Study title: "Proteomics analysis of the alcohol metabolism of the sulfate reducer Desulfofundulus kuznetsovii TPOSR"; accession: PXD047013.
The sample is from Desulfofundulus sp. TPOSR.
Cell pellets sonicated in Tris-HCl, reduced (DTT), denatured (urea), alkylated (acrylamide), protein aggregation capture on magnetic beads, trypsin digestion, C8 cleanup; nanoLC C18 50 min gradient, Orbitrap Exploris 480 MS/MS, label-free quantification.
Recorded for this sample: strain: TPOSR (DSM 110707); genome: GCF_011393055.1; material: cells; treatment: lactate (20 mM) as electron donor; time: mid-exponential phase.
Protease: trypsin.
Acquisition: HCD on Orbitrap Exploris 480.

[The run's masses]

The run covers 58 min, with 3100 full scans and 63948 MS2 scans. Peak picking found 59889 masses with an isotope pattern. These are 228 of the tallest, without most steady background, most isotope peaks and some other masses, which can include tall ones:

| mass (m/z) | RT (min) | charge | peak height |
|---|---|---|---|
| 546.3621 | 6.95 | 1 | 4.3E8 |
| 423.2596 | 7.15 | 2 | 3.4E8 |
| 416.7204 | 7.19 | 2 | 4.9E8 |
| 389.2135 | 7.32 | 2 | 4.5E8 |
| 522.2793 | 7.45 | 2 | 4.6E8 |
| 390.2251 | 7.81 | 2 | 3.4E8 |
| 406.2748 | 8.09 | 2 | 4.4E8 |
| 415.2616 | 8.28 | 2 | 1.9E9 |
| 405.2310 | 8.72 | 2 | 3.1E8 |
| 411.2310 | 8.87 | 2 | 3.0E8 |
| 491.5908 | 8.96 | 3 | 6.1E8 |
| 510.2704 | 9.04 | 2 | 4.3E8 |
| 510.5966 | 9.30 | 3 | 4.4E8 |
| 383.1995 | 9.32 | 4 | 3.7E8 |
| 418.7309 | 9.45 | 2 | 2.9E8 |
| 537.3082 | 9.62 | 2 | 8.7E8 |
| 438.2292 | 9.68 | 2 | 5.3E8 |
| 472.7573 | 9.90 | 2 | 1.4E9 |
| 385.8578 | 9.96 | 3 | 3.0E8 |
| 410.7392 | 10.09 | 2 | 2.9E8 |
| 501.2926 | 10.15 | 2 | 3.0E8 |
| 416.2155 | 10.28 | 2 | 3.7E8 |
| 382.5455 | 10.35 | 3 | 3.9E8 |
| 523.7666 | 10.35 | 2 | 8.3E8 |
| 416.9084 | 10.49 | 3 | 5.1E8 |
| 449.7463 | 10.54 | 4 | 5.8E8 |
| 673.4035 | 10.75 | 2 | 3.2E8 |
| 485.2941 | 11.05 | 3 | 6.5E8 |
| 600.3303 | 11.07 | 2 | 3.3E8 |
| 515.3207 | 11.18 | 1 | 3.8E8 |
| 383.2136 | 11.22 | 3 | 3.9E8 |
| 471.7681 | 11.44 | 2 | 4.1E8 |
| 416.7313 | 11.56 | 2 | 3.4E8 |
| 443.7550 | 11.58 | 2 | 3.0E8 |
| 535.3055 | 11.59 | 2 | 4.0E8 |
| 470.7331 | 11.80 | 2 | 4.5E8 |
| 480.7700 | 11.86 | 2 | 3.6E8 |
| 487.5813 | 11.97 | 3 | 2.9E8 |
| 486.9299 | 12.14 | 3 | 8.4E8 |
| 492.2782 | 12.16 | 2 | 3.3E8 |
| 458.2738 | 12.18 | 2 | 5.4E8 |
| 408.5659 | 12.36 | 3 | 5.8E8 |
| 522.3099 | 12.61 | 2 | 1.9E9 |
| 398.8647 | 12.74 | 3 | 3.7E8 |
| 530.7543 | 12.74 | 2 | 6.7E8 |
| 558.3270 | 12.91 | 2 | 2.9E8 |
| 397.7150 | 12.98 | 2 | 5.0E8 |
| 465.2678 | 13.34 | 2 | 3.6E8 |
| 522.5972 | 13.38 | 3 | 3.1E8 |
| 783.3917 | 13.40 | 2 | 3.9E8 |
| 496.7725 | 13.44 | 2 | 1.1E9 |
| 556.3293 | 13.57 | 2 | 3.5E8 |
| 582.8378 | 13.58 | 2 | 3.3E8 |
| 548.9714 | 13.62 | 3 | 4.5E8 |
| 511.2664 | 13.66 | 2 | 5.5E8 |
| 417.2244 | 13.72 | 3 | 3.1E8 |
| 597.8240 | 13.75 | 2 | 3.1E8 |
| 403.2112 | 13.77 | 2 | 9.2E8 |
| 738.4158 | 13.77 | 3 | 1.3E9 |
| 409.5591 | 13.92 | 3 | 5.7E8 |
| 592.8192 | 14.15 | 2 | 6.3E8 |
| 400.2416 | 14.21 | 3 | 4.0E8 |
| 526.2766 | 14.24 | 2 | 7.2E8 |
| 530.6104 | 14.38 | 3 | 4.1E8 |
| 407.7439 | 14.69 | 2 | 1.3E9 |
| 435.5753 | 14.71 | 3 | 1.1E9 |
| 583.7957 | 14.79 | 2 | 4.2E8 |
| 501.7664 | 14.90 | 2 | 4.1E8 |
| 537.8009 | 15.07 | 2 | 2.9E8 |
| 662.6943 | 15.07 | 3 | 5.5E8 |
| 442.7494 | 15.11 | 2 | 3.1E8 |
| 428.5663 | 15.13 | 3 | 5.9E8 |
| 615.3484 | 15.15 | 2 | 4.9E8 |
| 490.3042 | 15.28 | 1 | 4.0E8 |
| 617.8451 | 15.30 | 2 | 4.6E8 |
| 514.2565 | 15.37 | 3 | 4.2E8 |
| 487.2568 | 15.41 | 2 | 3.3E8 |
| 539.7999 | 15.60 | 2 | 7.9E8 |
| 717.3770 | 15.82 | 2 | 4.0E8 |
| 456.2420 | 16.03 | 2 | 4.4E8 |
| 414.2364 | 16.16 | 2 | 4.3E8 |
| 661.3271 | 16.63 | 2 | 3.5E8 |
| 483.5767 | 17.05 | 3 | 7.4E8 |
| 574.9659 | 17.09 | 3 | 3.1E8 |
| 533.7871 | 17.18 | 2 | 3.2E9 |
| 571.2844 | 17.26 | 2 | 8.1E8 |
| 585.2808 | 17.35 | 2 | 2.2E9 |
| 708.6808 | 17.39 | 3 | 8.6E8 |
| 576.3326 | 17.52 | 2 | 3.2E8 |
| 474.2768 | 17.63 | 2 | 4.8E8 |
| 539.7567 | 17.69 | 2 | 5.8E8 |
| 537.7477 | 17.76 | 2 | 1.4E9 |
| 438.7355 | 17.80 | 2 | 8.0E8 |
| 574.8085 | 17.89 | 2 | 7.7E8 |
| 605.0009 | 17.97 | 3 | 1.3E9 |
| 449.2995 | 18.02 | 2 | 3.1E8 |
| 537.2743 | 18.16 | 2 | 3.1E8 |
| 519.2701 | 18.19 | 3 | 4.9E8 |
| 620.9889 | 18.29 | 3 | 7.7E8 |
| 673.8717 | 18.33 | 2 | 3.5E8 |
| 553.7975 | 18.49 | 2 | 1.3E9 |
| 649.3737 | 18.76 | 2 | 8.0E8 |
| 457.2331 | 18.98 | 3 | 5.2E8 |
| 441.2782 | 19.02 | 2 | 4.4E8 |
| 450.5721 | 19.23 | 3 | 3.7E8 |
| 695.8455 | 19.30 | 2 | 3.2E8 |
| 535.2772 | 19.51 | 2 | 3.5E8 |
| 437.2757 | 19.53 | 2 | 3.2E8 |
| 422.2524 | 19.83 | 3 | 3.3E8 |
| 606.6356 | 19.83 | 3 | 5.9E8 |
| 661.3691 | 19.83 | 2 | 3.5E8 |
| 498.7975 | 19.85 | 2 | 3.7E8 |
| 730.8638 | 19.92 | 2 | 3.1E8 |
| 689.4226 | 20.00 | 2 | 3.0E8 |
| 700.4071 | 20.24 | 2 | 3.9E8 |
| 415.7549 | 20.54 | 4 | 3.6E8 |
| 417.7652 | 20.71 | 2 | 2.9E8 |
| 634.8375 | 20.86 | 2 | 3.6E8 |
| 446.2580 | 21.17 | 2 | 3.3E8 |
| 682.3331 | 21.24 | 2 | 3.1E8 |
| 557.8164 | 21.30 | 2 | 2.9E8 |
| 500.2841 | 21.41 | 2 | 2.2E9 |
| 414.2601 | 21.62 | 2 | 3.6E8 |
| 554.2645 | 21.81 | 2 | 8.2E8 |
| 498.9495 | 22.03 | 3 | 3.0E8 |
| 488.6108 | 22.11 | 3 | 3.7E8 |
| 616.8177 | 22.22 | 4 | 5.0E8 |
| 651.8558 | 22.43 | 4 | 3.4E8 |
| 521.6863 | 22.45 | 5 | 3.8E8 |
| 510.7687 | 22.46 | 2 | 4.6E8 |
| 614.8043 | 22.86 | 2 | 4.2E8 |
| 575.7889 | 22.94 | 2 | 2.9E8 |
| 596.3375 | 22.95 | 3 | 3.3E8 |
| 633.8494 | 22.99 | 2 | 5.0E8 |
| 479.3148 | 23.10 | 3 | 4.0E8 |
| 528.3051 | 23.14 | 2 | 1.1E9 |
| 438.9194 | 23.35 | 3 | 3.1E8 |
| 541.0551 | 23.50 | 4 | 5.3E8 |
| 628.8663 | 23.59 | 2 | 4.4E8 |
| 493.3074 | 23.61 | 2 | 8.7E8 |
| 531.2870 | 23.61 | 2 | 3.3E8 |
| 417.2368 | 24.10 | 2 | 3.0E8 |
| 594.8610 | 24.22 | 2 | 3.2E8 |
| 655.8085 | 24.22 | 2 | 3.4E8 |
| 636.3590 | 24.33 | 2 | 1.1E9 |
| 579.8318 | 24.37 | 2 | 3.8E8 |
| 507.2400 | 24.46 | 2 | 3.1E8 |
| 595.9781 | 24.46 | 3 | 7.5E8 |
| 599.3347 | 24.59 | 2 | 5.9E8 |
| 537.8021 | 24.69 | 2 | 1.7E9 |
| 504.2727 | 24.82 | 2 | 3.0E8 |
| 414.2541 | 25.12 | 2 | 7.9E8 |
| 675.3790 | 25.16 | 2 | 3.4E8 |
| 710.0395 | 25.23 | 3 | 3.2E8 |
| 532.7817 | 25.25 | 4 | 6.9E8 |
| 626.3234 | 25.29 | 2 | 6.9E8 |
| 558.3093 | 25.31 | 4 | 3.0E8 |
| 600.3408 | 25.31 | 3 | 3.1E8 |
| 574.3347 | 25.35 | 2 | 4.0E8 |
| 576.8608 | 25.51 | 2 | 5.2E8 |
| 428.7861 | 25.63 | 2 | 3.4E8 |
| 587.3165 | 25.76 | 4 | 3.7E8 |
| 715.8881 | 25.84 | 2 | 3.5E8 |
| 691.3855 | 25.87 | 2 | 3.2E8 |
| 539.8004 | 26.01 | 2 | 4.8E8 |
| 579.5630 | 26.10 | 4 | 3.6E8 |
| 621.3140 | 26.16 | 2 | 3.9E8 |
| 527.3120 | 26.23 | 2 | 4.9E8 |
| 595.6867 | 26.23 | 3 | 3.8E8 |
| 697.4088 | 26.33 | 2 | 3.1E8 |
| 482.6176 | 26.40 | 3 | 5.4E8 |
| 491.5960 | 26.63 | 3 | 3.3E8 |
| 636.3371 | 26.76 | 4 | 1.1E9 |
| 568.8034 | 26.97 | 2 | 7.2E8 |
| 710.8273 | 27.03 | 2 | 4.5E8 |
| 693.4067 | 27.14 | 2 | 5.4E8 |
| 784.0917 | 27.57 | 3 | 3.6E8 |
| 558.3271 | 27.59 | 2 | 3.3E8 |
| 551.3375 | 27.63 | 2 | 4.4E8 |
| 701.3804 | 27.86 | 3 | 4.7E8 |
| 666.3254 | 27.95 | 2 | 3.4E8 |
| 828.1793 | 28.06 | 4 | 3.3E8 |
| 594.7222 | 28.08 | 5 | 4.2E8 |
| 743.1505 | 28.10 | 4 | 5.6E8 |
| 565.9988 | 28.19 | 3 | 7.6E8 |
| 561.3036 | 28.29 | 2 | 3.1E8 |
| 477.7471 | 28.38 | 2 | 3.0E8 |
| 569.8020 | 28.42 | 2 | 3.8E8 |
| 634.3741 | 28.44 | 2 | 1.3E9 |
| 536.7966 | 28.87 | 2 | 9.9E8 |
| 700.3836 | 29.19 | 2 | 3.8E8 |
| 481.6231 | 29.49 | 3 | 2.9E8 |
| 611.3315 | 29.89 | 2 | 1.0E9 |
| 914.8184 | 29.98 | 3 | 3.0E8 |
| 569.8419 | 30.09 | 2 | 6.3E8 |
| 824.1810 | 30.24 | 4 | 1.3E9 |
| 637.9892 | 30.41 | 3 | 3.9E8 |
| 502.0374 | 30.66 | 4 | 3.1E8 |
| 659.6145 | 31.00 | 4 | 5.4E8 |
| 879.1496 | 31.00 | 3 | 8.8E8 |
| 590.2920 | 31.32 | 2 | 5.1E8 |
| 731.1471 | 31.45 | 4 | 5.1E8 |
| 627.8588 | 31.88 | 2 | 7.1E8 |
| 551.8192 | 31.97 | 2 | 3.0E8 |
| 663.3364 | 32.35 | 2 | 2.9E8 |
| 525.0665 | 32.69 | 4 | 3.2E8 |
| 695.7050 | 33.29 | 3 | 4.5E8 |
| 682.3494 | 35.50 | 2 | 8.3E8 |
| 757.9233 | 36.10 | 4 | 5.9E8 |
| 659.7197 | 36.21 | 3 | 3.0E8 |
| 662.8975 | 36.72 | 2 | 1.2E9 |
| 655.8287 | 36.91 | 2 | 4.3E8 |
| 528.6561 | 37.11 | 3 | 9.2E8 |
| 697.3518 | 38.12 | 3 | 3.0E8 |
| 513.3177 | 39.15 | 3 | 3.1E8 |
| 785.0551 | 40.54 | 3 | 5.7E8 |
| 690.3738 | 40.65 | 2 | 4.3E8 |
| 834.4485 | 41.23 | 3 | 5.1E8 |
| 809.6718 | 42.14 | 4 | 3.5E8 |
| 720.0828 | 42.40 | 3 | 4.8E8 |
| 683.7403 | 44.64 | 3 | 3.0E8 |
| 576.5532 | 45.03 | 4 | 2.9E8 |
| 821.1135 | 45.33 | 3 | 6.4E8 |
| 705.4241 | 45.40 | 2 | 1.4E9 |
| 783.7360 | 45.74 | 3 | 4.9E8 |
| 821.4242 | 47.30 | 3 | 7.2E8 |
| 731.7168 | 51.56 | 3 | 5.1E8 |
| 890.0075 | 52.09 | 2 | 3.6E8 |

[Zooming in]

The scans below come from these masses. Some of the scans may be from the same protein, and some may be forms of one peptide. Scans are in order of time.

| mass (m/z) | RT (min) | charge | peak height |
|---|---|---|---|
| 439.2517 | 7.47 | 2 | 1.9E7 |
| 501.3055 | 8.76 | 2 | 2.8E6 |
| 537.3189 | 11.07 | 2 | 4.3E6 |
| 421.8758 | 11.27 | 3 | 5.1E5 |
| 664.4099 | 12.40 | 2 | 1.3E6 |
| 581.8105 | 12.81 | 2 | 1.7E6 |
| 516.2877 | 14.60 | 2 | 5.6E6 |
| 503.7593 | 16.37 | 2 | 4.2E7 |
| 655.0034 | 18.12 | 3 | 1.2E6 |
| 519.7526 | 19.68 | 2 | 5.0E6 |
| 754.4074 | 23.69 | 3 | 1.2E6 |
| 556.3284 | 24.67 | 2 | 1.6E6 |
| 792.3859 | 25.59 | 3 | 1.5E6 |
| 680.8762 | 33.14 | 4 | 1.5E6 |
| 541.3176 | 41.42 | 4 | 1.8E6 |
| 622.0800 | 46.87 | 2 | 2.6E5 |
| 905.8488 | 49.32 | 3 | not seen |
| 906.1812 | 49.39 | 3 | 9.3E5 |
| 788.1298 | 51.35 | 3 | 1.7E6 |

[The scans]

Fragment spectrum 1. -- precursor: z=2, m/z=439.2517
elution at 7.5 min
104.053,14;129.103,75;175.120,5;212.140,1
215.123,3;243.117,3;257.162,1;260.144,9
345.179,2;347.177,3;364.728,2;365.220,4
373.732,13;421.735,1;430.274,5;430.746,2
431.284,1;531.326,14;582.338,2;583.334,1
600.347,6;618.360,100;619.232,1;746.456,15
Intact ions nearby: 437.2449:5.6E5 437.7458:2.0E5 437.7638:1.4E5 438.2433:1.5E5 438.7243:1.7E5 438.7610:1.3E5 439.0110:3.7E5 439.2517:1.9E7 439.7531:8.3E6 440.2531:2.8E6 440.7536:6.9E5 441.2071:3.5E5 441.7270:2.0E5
What each peak is: y1 +R at 175.120; y5 at 531.326; y6 +S at 618.360; y7 +K at 746.456; y7²⁺ at 373.732; b2 +MK at 260.144; b3 +S at 347.177; y2-NH3 at 257.162; y6-H2O at 600.347; y7-H2O²⁺ at 364.728; y7-NH3²⁺ at 365.220; b2-NH3 at 243.117; int STGV at 345.179; immonium M at 104.053
Best candidate: MKSTGVVR
Match probability: 99%
Alternative assignments: none
From: Transcriptional pleiotropic regulator of transition state genes (SAMN02745219_02111, A0A1M6HUV3, Desulfofundulus thermosubterraneus)

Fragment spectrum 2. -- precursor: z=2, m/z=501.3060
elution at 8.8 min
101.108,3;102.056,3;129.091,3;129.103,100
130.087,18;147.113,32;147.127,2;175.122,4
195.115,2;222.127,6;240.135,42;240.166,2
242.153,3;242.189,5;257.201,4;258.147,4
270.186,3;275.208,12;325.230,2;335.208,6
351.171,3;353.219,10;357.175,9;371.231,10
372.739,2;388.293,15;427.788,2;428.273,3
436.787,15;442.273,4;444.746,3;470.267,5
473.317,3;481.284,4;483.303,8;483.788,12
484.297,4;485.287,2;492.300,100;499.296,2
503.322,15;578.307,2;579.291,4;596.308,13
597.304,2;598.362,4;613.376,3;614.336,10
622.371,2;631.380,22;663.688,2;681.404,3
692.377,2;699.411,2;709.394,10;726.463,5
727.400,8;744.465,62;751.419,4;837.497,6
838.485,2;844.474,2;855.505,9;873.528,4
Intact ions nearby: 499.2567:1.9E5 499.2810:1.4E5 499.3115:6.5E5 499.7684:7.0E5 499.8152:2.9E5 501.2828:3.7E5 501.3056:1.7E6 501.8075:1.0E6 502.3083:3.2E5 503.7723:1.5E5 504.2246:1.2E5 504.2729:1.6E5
What each peak is: y1 +K at 147.113; y2 +K at 275.208; y3 +L at 388.293; y4 +D at 503.322; y5 +Q at 631.380; y6 +L at 744.465; y6²⁺ at 372.739; y7²⁺ +K at 436.787; b2 +EK at 258.147; b3 +L at 371.231; b4 +Q at 499.296; b6 +DL at 727.400; b7 +K at 855.505; y1-H2O at 129.103; y1-NH3 at 130.087; y2-H2O at 257.201; y5-H2O at 613.376; y6-H2O at 726.463; y7-NH3²⁺ at 428.273; b2-H2O at 240.135; b3-H2O at 353.219; b4-H2O at 481.284; b5-H2O at 596.308; b6-H2O at 709.394; b7-H2O at 837.497; b7-NH3 at 838.485; a1 at 102.056; a6 at 699.411; parent-H2O²⁺ at 492.300; int LQ at 242.153; int KL at 242.189; int LQDL at 470.267; immonium K at 101.108
Best candidate: EKLQDLKK
Match probability: 99%
Alternative assignments: none
From: glutamate synthase (NADPH) (SAMN02745219_02639, A0A1M6JKX7, Desulfofundulus thermosubterraneus)

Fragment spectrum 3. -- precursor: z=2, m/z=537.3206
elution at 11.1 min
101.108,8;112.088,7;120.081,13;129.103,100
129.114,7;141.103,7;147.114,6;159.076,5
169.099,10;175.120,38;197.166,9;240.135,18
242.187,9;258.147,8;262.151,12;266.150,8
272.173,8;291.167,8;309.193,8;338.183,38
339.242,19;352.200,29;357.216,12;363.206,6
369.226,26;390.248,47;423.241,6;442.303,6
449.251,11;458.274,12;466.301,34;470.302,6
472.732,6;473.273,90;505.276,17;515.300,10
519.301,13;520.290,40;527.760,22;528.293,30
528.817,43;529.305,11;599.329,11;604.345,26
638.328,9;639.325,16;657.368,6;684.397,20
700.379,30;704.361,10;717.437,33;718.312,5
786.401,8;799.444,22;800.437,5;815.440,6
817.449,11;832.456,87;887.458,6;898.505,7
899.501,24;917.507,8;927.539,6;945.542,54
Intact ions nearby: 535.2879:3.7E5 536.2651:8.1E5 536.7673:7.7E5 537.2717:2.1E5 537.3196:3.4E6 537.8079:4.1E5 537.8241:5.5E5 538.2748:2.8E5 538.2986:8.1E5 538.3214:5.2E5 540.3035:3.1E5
What each peak is: y1 +K at 147.114; y3 +SR at 390.248; y4 +D at 505.276; y5 +V at 604.345; y6 +I at 717.437; y7 +D at 832.456; y8 +L at 945.542; y8²⁺ at 473.273; b2 +KL at 242.187; b3 +D at 357.216; b4 +I at 470.302; b6 +VD at 684.397; b8 +SR at 927.539; y1-H2O at 129.103; y7-NH3 at 815.440; a1 at 101.108; a4 at 442.303; immonium R-NH3 at 112.088; immonium R at 129.114
Best candidate: KLDIVDSRK
Match probability: 99%
Alternative assignments: none
From: Metalloregulator ArsR/SmtB family transcription factor (GFC01_06885, A0A6N7IPL0, Desulfofundulus thermobenzoicus)

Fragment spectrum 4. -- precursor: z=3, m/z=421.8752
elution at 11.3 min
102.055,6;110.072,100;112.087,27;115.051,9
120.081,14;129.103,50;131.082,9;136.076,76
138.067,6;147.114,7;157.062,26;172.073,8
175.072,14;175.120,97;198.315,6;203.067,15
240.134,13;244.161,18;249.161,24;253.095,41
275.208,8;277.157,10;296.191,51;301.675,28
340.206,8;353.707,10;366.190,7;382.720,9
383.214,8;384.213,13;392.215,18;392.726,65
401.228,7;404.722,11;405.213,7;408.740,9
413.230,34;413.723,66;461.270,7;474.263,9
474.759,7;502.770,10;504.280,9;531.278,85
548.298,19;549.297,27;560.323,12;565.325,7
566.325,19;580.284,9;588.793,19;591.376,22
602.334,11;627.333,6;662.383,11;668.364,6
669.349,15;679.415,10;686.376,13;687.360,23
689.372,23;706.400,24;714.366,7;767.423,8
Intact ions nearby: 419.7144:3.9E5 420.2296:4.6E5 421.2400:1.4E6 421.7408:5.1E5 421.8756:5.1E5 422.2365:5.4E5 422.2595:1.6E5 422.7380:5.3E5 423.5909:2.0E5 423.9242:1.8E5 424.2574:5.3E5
What each peak is: y1 +R at 175.120; y7²⁺ at 392.726; y8²⁺ +Y at 474.263; y9²⁺ +G at 502.770; y10²⁺ +G at 531.278; y11²⁺ +D at 588.793; b2 +SD at 203.067; y7-NH3 at 767.423; y7-NH3²⁺ at 384.213; y11-NH3²⁺ at 580.284; a2 at 175.072; immonium E at 102.055; immonium R-NH3 at 112.087; immonium Y at 136.076
Best candidate: SDGGYPGAERVR
Match probability: 90%
Alternative assignments: none
From: RNA-binding protein YlmH, contains S4-like domain (SAMN02745219_00669, A0A1M6CGK4, Desulfofundulus thermosubterraneus)

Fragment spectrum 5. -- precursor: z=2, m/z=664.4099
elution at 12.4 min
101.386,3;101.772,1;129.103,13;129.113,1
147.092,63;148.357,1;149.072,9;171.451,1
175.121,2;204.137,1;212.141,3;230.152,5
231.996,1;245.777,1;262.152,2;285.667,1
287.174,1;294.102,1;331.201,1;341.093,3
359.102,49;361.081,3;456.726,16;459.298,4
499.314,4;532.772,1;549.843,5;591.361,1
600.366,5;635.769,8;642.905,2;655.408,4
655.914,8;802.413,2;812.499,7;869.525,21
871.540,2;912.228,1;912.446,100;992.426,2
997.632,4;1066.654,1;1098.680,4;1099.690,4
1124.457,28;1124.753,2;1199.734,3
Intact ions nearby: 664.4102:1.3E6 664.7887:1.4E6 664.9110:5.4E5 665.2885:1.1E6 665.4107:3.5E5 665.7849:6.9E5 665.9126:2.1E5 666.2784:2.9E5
What each peak is: y1 +R at 175.121; y2 +S at 262.152; y7 at 812.499; y8 +G at 869.525; y9 +K at 997.632; y9²⁺ at 499.314; y10 +T at 1098.680; y10²⁺ at 549.843; y11 +T at 1199.734; y11²⁺ at 600.366; b2 +KT at 230.152; b3 +T at 331.201; b4 +K at 459.298; b10 at 1066.654; y11-H2O²⁺ at 591.361; b2-H2O at 212.141; parent-H2O²⁺ at 655.408; y10 13C at 1099.690
Best candidate: KTTKGPQILVSR
Match probability: 99%
Alternative assignments: none
From: Transcription termination/antitermination protein NusA (nusA, A0A1M6B4K7, Desulfofundulus thermosubterraneus)

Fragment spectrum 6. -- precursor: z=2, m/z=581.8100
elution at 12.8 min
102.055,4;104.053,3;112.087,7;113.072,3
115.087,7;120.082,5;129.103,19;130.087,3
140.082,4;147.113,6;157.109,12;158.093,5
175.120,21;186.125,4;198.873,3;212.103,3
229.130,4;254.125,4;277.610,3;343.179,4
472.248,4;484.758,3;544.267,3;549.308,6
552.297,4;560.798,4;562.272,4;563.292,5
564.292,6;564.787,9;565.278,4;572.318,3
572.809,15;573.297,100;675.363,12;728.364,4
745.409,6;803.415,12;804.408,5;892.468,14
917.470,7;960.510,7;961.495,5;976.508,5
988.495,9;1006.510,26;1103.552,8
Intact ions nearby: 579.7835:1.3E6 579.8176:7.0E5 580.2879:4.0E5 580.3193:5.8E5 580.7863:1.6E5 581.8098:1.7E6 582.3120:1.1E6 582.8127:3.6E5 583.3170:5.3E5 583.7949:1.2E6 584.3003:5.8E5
What each peak is: y1 +R at 175.120; y7 at 745.409; y8 +F at 892.468; y9 +N at 1006.510; b5 at 562.272; b6 +L at 675.363; b7 +Q at 803.415; b8 +N at 917.470; b9 +A at 988.495; y1-H2O at 157.109; y1-NH3 at 158.093; y2-NH3 at 229.130; y3-NH3 at 343.179; y7-NH3 at 728.364; b2-NH3 at 254.125; b5-H2O at 544.267; a9 at 960.510; parent-H2O²⁺ at 572.809; parent-NH3²⁺ at 573.297; immonium R-NH3 at 112.087; immonium F at 120.082
Best candidate: RNFGSLQNAR
Match probability: 99%
Alternative assignments: none
From: Transcription termination/antitermination protein NusA (nusA, A0A1M6B4K7, Desulfofundulus thermosubterraneus)

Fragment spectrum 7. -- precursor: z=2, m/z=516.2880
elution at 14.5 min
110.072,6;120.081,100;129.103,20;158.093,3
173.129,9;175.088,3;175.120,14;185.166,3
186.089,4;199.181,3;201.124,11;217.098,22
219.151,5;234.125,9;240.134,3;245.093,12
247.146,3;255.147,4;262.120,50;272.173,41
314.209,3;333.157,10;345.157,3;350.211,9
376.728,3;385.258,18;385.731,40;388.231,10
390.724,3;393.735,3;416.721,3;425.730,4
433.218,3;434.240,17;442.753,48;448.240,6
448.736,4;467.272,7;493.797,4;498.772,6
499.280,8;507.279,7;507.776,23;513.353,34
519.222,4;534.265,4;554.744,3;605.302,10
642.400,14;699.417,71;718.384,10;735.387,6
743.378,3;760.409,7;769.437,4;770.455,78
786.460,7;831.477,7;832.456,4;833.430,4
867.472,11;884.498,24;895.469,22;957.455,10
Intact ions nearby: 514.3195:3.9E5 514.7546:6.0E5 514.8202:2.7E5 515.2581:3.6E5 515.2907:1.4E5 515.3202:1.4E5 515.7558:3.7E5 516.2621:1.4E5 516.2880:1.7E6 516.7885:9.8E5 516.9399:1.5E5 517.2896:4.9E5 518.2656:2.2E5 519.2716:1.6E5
What each peak is: y1 +R at 175.120; y2 +P at 272.173; y3 +I at 385.258; y6 +NSL at 699.417; y6²⁺ at 350.211; y7 +A at 770.455; y7²⁺ at 385.731; y8 +N at 884.498; y8²⁺ at 442.753; b2 +FN at 262.120; b3 +A at 333.157; b7 at 760.409; y1-NH3 at 158.093; y2-NH3 at 255.147; y7-H2O²⁺ at 376.728; y8-NH3 at 867.472; y8-NH3²⁺ at 434.240; b2-NH3 at 245.093; b7-NH3 at 743.378; a2 at 234.125; parent-H2O²⁺ at 507.279; parent-NH3²⁺ at 507.776; int SL-CO at 173.129; int NA at 186.089; int SL at 201.124; int SLI at 314.209; immonium F at 120.081
Best candidate: FNANSLIPR
Match probability: 75%
Alternative assignments: none

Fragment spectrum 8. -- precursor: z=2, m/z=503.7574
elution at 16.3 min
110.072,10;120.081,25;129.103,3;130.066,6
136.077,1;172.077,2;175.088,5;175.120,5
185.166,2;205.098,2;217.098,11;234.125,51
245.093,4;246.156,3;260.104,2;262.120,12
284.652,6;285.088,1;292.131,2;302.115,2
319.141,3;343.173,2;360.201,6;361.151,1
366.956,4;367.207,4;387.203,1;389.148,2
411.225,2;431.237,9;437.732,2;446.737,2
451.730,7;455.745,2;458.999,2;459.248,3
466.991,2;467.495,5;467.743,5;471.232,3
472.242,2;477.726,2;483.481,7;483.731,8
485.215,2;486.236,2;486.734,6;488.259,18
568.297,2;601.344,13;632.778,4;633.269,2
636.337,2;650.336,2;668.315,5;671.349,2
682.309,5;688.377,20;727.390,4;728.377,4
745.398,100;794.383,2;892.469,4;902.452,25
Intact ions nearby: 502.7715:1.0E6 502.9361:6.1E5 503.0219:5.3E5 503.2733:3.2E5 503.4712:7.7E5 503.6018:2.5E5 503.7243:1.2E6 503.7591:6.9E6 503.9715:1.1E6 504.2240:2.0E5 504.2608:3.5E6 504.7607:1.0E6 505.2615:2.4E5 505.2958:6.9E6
Against scan 6, the neutral mass is about 156.11 Da lighter. Recurring here: scan 6's y1, y7 and y8.
What each peak is: y1 +R at 175.120; y2 +A at 246.156; y3 +N at 360.201; y4 +Q at 488.259; y5 +L at 601.344; y6 +S at 688.377; y7 +G at 745.398; y8 +F at 892.469; y8²⁺ at 446.737; b2 +NF at 262.120; b3 +G at 319.141; y3-NH3 at 343.173; y4-NH3 at 471.232; y6-NH3 at 671.349; y7-H2O at 727.390; y7-NH3 at 728.377; y8-H2O²⁺ at 437.732; b2-NH3 at 245.093; b3-NH3 at 302.115; b4-NH3 at 389.148; a2 at 234.125; int FG at 205.098; int FGS at 292.131; immonium F at 120.081
Best candidate: NFGSLQNAR
Match probability: 99%
Alternative assignments: none
From: Transcription termination/antitermination protein NusA (nusA, A0A1M6B4K7, Desulfofundulus thermosubterraneus)

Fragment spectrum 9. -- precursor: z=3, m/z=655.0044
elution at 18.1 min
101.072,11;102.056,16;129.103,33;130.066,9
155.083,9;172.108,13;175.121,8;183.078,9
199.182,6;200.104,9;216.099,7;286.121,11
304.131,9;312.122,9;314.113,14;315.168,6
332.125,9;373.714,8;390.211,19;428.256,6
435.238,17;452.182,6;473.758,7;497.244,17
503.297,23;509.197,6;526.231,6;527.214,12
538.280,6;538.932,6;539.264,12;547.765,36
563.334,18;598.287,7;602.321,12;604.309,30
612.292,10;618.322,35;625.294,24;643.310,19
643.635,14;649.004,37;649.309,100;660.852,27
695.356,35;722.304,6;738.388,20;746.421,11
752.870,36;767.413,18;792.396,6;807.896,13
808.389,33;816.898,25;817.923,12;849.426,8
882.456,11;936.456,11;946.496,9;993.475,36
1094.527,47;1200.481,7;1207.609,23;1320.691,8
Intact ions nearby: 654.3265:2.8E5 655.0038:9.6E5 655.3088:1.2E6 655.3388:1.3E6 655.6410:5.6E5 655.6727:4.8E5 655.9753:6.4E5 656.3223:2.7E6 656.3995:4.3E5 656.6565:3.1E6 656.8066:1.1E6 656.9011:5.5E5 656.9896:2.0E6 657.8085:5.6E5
What each peak is: y1 +R at 175.121; y3 +PY at 435.238; y4 +K at 563.334; y6 +ND at 792.396; y7 +G at 849.426; y8 +S at 936.456; y9 +G at 993.475; y9²⁺ at 497.244; y10 +T at 1094.527; y10²⁺ at 547.765; y11 +L at 1207.609; y11²⁺ at 604.309; y12 +I at 1320.691; y12²⁺ at 660.852; y15²⁺ +GGV at 767.413; y16²⁺ +T at 817.923; y17²⁺ +E at 882.456; b2 +QA at 200.104; b7 at 643.310; y10-NH3²⁺ at 539.264; b2-NH3 at 183.078; b3-NH3 at 312.122; b6-H2O at 526.231; b6-NH3 at 527.214; b7-H2O at 625.294; b8-H2O at 738.388; a1 at 101.072; a2 at 172.108; parent-H2O³⁺ at 649.004; int TGG at 216.099; int TGGV at 315.168; immonium E at 102.056
Best candidate: QAETGGVILTGSGNDKPYR
Match probability: 99%
Alternative assignments: none
From: glutamate synthase (NADPH) (SAMN02745219_02639, A0A1M6JKX7, Desulfofundulus thermosubterraneus)

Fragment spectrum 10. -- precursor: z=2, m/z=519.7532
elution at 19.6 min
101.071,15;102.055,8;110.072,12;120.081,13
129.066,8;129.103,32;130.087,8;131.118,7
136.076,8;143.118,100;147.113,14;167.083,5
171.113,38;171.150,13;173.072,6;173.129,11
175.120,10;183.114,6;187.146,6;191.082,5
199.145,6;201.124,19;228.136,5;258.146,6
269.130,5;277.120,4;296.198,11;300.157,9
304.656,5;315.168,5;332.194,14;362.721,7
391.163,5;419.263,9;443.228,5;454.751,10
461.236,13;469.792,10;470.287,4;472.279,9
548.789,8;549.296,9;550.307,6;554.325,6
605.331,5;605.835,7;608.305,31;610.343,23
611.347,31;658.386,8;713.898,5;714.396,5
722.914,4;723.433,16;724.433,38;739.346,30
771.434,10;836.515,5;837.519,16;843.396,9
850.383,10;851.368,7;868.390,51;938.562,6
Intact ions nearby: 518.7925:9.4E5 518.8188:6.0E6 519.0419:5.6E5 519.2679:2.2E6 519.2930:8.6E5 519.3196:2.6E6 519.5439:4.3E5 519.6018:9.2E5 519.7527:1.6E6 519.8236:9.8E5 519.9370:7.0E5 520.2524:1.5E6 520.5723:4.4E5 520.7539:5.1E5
What each peak is: y1 +K at 147.113; y3 +NA at 332.194; y4 +E at 461.236; y5 +F at 608.305; y5²⁺ at 304.656; y6 +M at 739.346; y7 +E at 868.390; b2 +AV at 171.113; b3 +E at 300.157; y1-H2O at 129.103; y1-NH3 at 130.087; y2-NH3 at 201.124; y3-NH3 at 315.168; y4-H2O at 443.228; y7-H2O at 850.383; y7-NH3 at 851.368; a2 at 143.118; int FE at 277.120; int FEN at 391.163; immonium E at 102.055; immonium F at 120.081
Best candidate: AVEMFENAK
Match probability: 99%
Alternative assignments: none
From: Transcriptional pleiotropic regulator of transition state genes (SAMN02745219_02111, A0A1M6HUV3, Desulfofundulus thermosubterraneus)

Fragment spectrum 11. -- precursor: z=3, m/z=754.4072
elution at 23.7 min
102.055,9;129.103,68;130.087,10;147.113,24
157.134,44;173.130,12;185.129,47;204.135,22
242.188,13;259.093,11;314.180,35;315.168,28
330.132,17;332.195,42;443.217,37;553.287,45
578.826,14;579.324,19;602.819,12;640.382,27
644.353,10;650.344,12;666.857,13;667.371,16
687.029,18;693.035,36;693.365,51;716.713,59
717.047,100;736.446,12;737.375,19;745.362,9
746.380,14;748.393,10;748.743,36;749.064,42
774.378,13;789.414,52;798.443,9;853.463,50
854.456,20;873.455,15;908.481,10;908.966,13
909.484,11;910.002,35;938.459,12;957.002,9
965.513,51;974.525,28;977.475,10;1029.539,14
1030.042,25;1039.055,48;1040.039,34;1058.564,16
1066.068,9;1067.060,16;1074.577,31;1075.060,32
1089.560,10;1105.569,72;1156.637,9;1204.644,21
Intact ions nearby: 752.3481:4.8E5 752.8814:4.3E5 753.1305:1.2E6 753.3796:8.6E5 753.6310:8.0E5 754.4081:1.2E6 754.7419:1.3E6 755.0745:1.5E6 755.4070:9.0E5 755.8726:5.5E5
What each peak is: y1 +K at 147.113; y2 +G at 204.135; y3 +Q at 332.195; y9 at 1105.569; y9²⁺ at 553.287; y10 +V at 1204.644; y10²⁺ at 602.819; y13²⁺ +NMK at 789.414; y14²⁺ +K at 853.463; y15²⁺ +L at 910.002; y16²⁺ +E at 974.525; y17²⁺ +E at 1039.055; y17³⁺ at 693.035; y18²⁺ +A at 1074.577; y18³⁺ at 716.713; b2 +IA at 185.129; b4 +EE at 443.217; b7 +LKN at 798.443; b10 +MKV at 1156.637; b10²⁺ at 578.826; b16²⁺ at 965.513; b17²⁺ +Q at 1029.539; y1-H2O at 129.103; y1-NH3 at 130.087; y3-NH3 at 315.168; y17-H2O²⁺ at 1030.042; b6-NH3 at 667.371; b16-NH3²⁺ at 957.002; a2 at 157.134; parent-H2O³⁺ at 748.393; int LK at 242.188; int EE at 259.093; int AEE at 330.132; int PYRLED at 774.378; immonium E at 102.055; b10²⁺ 13C at 579.324; y17³⁺ 13C at 693.365; y18³⁺ 13C at 717.047
Best candidate: IAEELKNMKVPYRLEDQGK
Match probability: 99%
Alternative assignments: none
From: Flagellar M-ring protein (fliF, A0A6N7IN60, Desulfofundulus thermobenzoicus)

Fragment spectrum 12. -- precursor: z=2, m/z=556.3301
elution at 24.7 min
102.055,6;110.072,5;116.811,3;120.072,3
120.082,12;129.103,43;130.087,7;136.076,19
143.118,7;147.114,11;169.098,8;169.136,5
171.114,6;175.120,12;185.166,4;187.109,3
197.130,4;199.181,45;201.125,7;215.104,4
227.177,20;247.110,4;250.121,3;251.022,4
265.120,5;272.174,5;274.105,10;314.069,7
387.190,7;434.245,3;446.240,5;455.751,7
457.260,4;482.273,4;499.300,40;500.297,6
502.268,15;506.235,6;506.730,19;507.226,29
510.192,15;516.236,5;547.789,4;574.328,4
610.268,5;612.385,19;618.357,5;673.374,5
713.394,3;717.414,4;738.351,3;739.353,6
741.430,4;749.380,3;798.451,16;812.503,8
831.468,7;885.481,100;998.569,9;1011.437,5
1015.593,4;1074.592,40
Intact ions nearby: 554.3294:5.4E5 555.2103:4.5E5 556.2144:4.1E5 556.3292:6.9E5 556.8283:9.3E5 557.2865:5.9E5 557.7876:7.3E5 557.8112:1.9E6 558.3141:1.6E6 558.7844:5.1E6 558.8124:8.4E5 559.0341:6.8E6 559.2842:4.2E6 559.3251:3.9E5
What each peak is: y1 +R at 175.120; y5 at 499.300; y6 +L at 612.385; y7 +E at 741.430; y8 +G at 798.451; y9 +S at 885.481; y10 +L at 998.569; b2 +LL at 227.177; y5-NH3 at 482.273; y9-H2O²⁺ at 434.245; a2 at 199.181; int SGE at 274.105; int LSGE at 387.190; immonium E at 102.055
Best candidate: LLSGELPVAGR
Match probability: 99%
Alternative assignments: none
From: Heme chaperone HemW (SAMN02745219_00087, A0A1M6ABB9, Desulfofundulus thermosubterraneus)

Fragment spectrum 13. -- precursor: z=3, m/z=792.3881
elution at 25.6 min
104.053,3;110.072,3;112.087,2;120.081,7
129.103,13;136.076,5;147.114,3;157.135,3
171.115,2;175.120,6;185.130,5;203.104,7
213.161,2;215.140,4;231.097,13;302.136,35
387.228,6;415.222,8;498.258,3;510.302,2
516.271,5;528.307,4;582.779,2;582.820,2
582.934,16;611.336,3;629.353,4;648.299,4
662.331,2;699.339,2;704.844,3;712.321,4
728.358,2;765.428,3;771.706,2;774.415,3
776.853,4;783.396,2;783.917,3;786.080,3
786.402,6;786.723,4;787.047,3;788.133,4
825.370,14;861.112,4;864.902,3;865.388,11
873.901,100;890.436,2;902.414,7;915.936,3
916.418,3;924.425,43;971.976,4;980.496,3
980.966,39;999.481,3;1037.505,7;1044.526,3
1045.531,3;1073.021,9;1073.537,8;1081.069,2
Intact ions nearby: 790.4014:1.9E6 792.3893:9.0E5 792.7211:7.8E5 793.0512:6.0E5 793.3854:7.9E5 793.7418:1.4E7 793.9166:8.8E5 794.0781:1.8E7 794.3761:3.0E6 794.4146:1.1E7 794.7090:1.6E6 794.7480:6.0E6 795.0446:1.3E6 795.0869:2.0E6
What each peak is: y1 +R at 175.120; y14²⁺ at 825.370; y15²⁺ +P at 873.901; y16²⁺ +T at 924.425; y17²⁺ +L at 980.966; y18²⁺ +I at 1037.505; y19²⁺ +A at 1073.021; b2 +TE at 231.097; b3 +A at 302.136; b4 +I at 415.222; b5 +L at 528.307; b6 +T at 629.353; y15-H2O²⁺ at 864.902; y15-NH3²⁺ at 865.388; y16-NH3²⁺ at 915.936; y17-H2O²⁺ at 971.976; b5-H2O at 510.302; b6-H2O at 611.336; a2 at 203.104; parent-NH3³⁺ at 786.723; int AI at 185.130; int LT at 215.140; immonium M at 104.053; immonium R-NH3 at 112.087; immonium Y at 136.076
Best candidate: TEAILTPVEQ[Deamidated]MPGEEYRPGTR
Match probability: 70%
Alternative assignments: none
From: a variant or close relative of Transcription termination/antitermination protein NusA (nusA, A0A1M6B4K7, Desulfofundulus thermosubterraneus), if the peptide is right

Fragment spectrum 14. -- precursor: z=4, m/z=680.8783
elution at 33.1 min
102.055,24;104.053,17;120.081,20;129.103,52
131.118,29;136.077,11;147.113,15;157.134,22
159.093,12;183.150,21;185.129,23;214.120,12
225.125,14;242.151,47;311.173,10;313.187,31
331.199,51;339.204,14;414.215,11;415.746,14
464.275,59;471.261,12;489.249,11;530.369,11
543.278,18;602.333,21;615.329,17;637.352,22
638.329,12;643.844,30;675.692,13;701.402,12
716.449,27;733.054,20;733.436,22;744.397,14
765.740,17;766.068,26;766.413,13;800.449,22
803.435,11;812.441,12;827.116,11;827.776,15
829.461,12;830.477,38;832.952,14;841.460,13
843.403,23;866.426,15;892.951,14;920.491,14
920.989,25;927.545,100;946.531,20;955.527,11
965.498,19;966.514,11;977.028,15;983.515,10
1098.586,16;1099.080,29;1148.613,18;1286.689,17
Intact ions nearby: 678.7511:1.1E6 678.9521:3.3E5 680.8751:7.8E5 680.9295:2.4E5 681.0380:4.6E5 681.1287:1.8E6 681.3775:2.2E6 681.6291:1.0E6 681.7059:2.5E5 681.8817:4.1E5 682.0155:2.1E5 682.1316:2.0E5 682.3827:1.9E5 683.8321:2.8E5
What each peak is: y1 +K at 147.113; y3 +PS at 331.199; y5 +PD at 543.278; y7 +WN at 843.403; y12³⁺ at 471.261; y16²⁺ at 920.491; y17²⁺ +L at 977.028; y20³⁺ +VNE at 765.740; y21³⁺ +I at 803.435; y22³⁺ +A at 827.116; b2 +IQ at 242.151; b3 +A at 313.187; y1-H2O at 129.103; b2-NH3 at 225.125; immonium E at 102.055; immonium W at 159.093; y20³⁺ 13C at 766.068; y16²⁺ 13C at 920.989
Best candidate: IQAIVNELNGEKIDVIKWNPDPSK
Match probability: 90%
Alternative assignments: none
From: Transcription termination/antitermination protein NusA (nusA, A0A1M6B4K7, Desulfofundulus thermosubterraneus)

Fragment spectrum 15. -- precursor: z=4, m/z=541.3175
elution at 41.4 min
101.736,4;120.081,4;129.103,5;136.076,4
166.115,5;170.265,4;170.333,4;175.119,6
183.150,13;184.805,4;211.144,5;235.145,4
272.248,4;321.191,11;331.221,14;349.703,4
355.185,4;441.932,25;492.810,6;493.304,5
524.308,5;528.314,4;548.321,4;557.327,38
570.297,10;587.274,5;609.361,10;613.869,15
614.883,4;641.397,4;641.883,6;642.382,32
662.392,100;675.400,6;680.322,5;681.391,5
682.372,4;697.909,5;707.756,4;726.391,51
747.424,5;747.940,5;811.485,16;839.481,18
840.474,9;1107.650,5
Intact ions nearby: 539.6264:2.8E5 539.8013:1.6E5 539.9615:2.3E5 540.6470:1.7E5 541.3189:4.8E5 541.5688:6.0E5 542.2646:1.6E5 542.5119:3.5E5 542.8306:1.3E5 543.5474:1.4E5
What each peak is: y1 +R at 175.119; y2 +R at 331.221; y2²⁺ at 166.115; y9²⁺ at 492.810; y10²⁺ +E at 557.327; y11²⁺ +I at 613.869; y12²⁺ +P at 662.392; y12³⁺ at 441.932; b5 at 570.297; b7 +VG at 726.391; b8 +I at 839.481; y10-H2O²⁺ at 548.321; b7-NH3²⁺ at 355.185; a8 at 811.485; int IP-CO at 183.150; int IP at 211.144; int PIELA at 524.308
Best candidate: AIRDNVGIPIELALAAVDRR
Match probability: 90%
Alternative assignments: none
From: glutamate synthase (NADPH) (SAMN02745219_02639, A0A1M6JKX7, Desulfofundulus thermosubterraneus)

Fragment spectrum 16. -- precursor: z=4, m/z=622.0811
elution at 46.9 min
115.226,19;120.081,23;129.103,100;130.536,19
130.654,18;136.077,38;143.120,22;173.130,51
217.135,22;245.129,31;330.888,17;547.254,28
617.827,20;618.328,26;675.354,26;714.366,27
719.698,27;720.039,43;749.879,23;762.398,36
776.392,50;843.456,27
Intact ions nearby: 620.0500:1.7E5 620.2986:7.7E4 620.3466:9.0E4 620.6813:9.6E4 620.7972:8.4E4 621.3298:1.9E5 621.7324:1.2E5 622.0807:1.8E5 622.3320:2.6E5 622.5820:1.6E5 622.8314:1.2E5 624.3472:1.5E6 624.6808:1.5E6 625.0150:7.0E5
What each peak is: none
Best candidate: no reliable match

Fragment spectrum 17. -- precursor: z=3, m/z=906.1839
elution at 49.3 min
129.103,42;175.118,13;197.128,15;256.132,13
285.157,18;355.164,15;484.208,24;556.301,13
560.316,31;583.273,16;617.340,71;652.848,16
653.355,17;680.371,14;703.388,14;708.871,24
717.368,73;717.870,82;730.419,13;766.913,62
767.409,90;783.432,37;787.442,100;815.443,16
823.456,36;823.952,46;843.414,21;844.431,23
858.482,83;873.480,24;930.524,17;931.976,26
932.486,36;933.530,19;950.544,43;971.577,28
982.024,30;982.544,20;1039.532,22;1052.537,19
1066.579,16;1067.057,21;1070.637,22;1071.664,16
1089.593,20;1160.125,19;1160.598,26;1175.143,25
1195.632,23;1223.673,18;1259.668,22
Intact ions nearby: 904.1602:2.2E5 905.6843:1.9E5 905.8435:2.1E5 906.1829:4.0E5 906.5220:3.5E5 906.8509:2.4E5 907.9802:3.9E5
What each peak is: y1 +R at 175.118; y5 at 560.316; y6 +G at 617.340; y7 +L at 730.419; y8 +G at 787.442; y9 +A at 858.482; y10 +L at 971.577; y11 +V at 1070.637; b9 at 950.544; b13²⁺ at 652.848; b14²⁺ +Q[Deamidated] at 717.368; b15²⁺ +V at 766.913; b16²⁺ +I at 823.456; b9-NH3 at 933.530; b14-NH3²⁺ at 708.871; int GLGG at 285.157; int PGEA at 355.164; int PGEAQ[Deamidated] at 484.208; int PGEAQ[Deamidated]V at 583.273; b13²⁺ 13C at 653.355; b14²⁺ 13C at 717.870; b15²⁺ 13C at 767.409; b16²⁺ 13C at 823.952
Best candidate: QGDGLRPLLPGEAQ[Deamidated]VIVLAGLGGNTIR with an M+1 precursor
Match probability: 90%
Alternative assignments: none
From: tRNA (Adenine22-N1)-methyltransferase (SAMN02745219_03361, A0A1M6M861, Desulfofundulus thermosubterraneus)

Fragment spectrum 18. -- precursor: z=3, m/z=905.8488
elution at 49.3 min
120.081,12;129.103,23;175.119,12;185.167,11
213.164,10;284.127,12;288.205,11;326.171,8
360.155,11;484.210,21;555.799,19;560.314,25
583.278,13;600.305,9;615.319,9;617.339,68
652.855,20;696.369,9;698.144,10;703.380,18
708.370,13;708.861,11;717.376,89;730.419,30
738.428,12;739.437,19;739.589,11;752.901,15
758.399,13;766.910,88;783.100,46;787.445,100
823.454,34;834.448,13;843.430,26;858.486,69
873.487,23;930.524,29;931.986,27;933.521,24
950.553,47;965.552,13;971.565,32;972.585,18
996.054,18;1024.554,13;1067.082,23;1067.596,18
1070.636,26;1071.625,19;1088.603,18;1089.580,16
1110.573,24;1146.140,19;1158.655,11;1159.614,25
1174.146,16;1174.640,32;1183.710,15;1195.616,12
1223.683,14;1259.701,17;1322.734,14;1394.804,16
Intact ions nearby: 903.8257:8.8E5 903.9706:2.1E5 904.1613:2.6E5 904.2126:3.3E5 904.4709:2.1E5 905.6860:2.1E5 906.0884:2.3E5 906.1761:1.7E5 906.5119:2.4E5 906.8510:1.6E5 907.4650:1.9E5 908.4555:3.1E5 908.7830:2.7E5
What each peak is: y1 +R at 175.119; y2 +I at 288.205; y5 +GNT at 560.314; y6 +G at 617.339; y7 +L at 730.419; y8 +G at 787.445; y9 +A at 858.486; y10 +L at 971.565; y11 +V at 1070.636; y12 +I at 1183.710; b9 at 950.553; b13²⁺ at 652.855; b14²⁺ +Q[Deamidated] at 717.376; b15²⁺ +V at 766.910; b16²⁺ +I at 823.454; y6-NH3 at 600.305; y14-NH3 at 1394.804; b9-NH3 at 933.521; b14-H2O²⁺ at 708.370; b14-NH3²⁺ at 708.861; b15-NH3²⁺ at 758.399; int PGE at 284.127; int PGEAQ[Deamidated]V at 583.278
Best candidate: QGDGLRPLLPGEAQ[Deamidated]VIVLAGLGGNTIR
Match probability: 98%
Alternative assignments: none
From: tRNA (Adenine22-N1)-methyltransferase (SAMN02745219_03361, A0A1M6M861, Desulfofundulus thermosubterraneus)

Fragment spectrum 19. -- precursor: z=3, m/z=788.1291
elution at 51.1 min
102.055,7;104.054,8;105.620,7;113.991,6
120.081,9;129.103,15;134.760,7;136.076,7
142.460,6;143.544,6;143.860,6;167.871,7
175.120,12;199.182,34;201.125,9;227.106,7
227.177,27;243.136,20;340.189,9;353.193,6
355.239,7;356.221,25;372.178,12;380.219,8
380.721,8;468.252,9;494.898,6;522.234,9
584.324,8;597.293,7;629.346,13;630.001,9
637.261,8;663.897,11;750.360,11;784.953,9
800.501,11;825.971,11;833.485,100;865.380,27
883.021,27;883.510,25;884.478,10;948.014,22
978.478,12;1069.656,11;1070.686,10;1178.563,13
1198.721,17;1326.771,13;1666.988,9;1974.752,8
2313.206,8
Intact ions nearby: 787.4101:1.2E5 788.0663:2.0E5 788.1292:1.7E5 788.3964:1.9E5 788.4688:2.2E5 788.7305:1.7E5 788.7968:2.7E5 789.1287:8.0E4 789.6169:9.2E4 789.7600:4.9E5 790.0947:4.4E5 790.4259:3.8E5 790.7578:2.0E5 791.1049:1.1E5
What each peak is: y1 +R at 175.120; y7 at 800.501; y11 at 1198.721; y12 +Q at 1326.771; y12²⁺ at 663.897; y14²⁺ +EL at 784.953; y15²⁺ +P at 833.485; y16²⁺ +V at 883.021; b2 +LL at 227.177; b3 +E at 356.221; a2 at 199.182; int PE at 227.106; int LE at 243.136; int PEL at 340.189; int ELE at 372.178; int PELQE at 597.293; immonium E at 102.055
Best candidate: LLELEVPELQEGLVELKAIAR
Match probability: 99%
Alternative assignments: none
From: Transcription termination/antitermination protein NusA (nusA, A0A1M6B4K7, Desulfofundulus thermosubterraneus)

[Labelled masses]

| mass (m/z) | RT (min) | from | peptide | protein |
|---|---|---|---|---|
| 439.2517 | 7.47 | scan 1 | MKSTGVVR | Transcriptional pleiotropic regulator of transition state genes (A0A1M6HUV3) |
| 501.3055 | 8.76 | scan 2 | EKLQDLKK | glutamate synthase (NADPH) (A0A1M6JKX7) |
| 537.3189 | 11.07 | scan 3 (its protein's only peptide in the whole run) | KLDIVDSRK | Metalloregulator ArsR/SmtB family transcription factor (A0A6N7IPL0) (rests on one peptide) |
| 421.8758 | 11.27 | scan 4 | SDGGYPGAERVR | RNA-binding protein YlmH, contains S4-like domain (A0A1M6CGK4) |
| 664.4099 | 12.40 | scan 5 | KTTKGPQILVSR | nusA |
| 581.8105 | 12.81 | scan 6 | RNFGSLQNAR | nusA |
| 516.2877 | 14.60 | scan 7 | FNANSLIPR (uncertain) | - |
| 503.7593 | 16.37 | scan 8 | NFGSLQNAR | nusA |
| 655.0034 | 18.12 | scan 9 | QAETGGVILTGSGNDKPYR | glutamate synthase (NADPH) (A0A1M6JKX7) |
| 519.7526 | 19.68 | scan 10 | AVEMFENAK | Transcriptional pleiotropic regulator of transition state genes (A0A1M6HUV3) |
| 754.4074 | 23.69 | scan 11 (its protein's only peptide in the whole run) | IAEELKNMKVPYRLEDQGK | fliF (rests on one peptide) |
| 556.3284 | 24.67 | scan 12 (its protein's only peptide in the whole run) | LLSGELPVAGR | Heme chaperone HemW (A0A1M6ABB9) (rests on one peptide) |
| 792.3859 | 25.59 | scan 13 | TEAILTPVEQ[Deamidated]MPGEEYRPGTR (uncertain) | a variant or close relative of nusA, if the peptide is right |
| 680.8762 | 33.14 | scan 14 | IQAIVNELNGEKIDVIKWNPDPSK | nusA |
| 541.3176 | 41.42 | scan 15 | AIRDNVGIPIELALAAVDRR | glutamate synthase (NADPH) (A0A1M6JKX7) |
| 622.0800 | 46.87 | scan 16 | unknown | - |
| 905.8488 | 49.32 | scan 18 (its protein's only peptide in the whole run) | QGDGLRPLLPGEAQ[Deamidated]VIVLAGLGGNTIR | tRNA (Adenine22-N1)-methyltransferase (A0A1M6M861) (rests on one peptide) |
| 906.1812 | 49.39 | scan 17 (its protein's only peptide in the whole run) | QGDGLRPLLPGEAQ[Deamidated]VIVLAGLGGNTIR with an M+1 precursor | tRNA (Adenine22-N1)-methyltransferase (A0A1M6M861) (rests on one peptide) |
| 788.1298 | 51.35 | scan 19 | LLELEVPELQEGLVELKAIAR | nusA |

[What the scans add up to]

- Scans 1 and 10: 2 peptides of Transcriptional pleiotropic regulator of transition state genes (SAMN02745219_02111, A0A1M6HUV3, Desulfofundulus thermosubterraneus). These scans cover residues 1-8 and 74-82 of its 84 residues.
- Scans 2, 9 and 15: 3 peptides of glutamate synthase (NADPH) (SAMN02745219_02639, A0A1M6JKX7, Desulfofundulus thermosubterraneus). These scans cover residues 82-108 and 350-369 of its 504 residues.
- Scans 5, 6, 8, 14 and 19: 5 peptides of Transcription termination/antitermination protein NusA (nusA, A0A1M6B4K7, Desulfofundulus thermosubterraneus). These scans cover residues 37-46, 187-198, 207-227 and 258-281 of its 361 residues. Scan 13 may belong here too.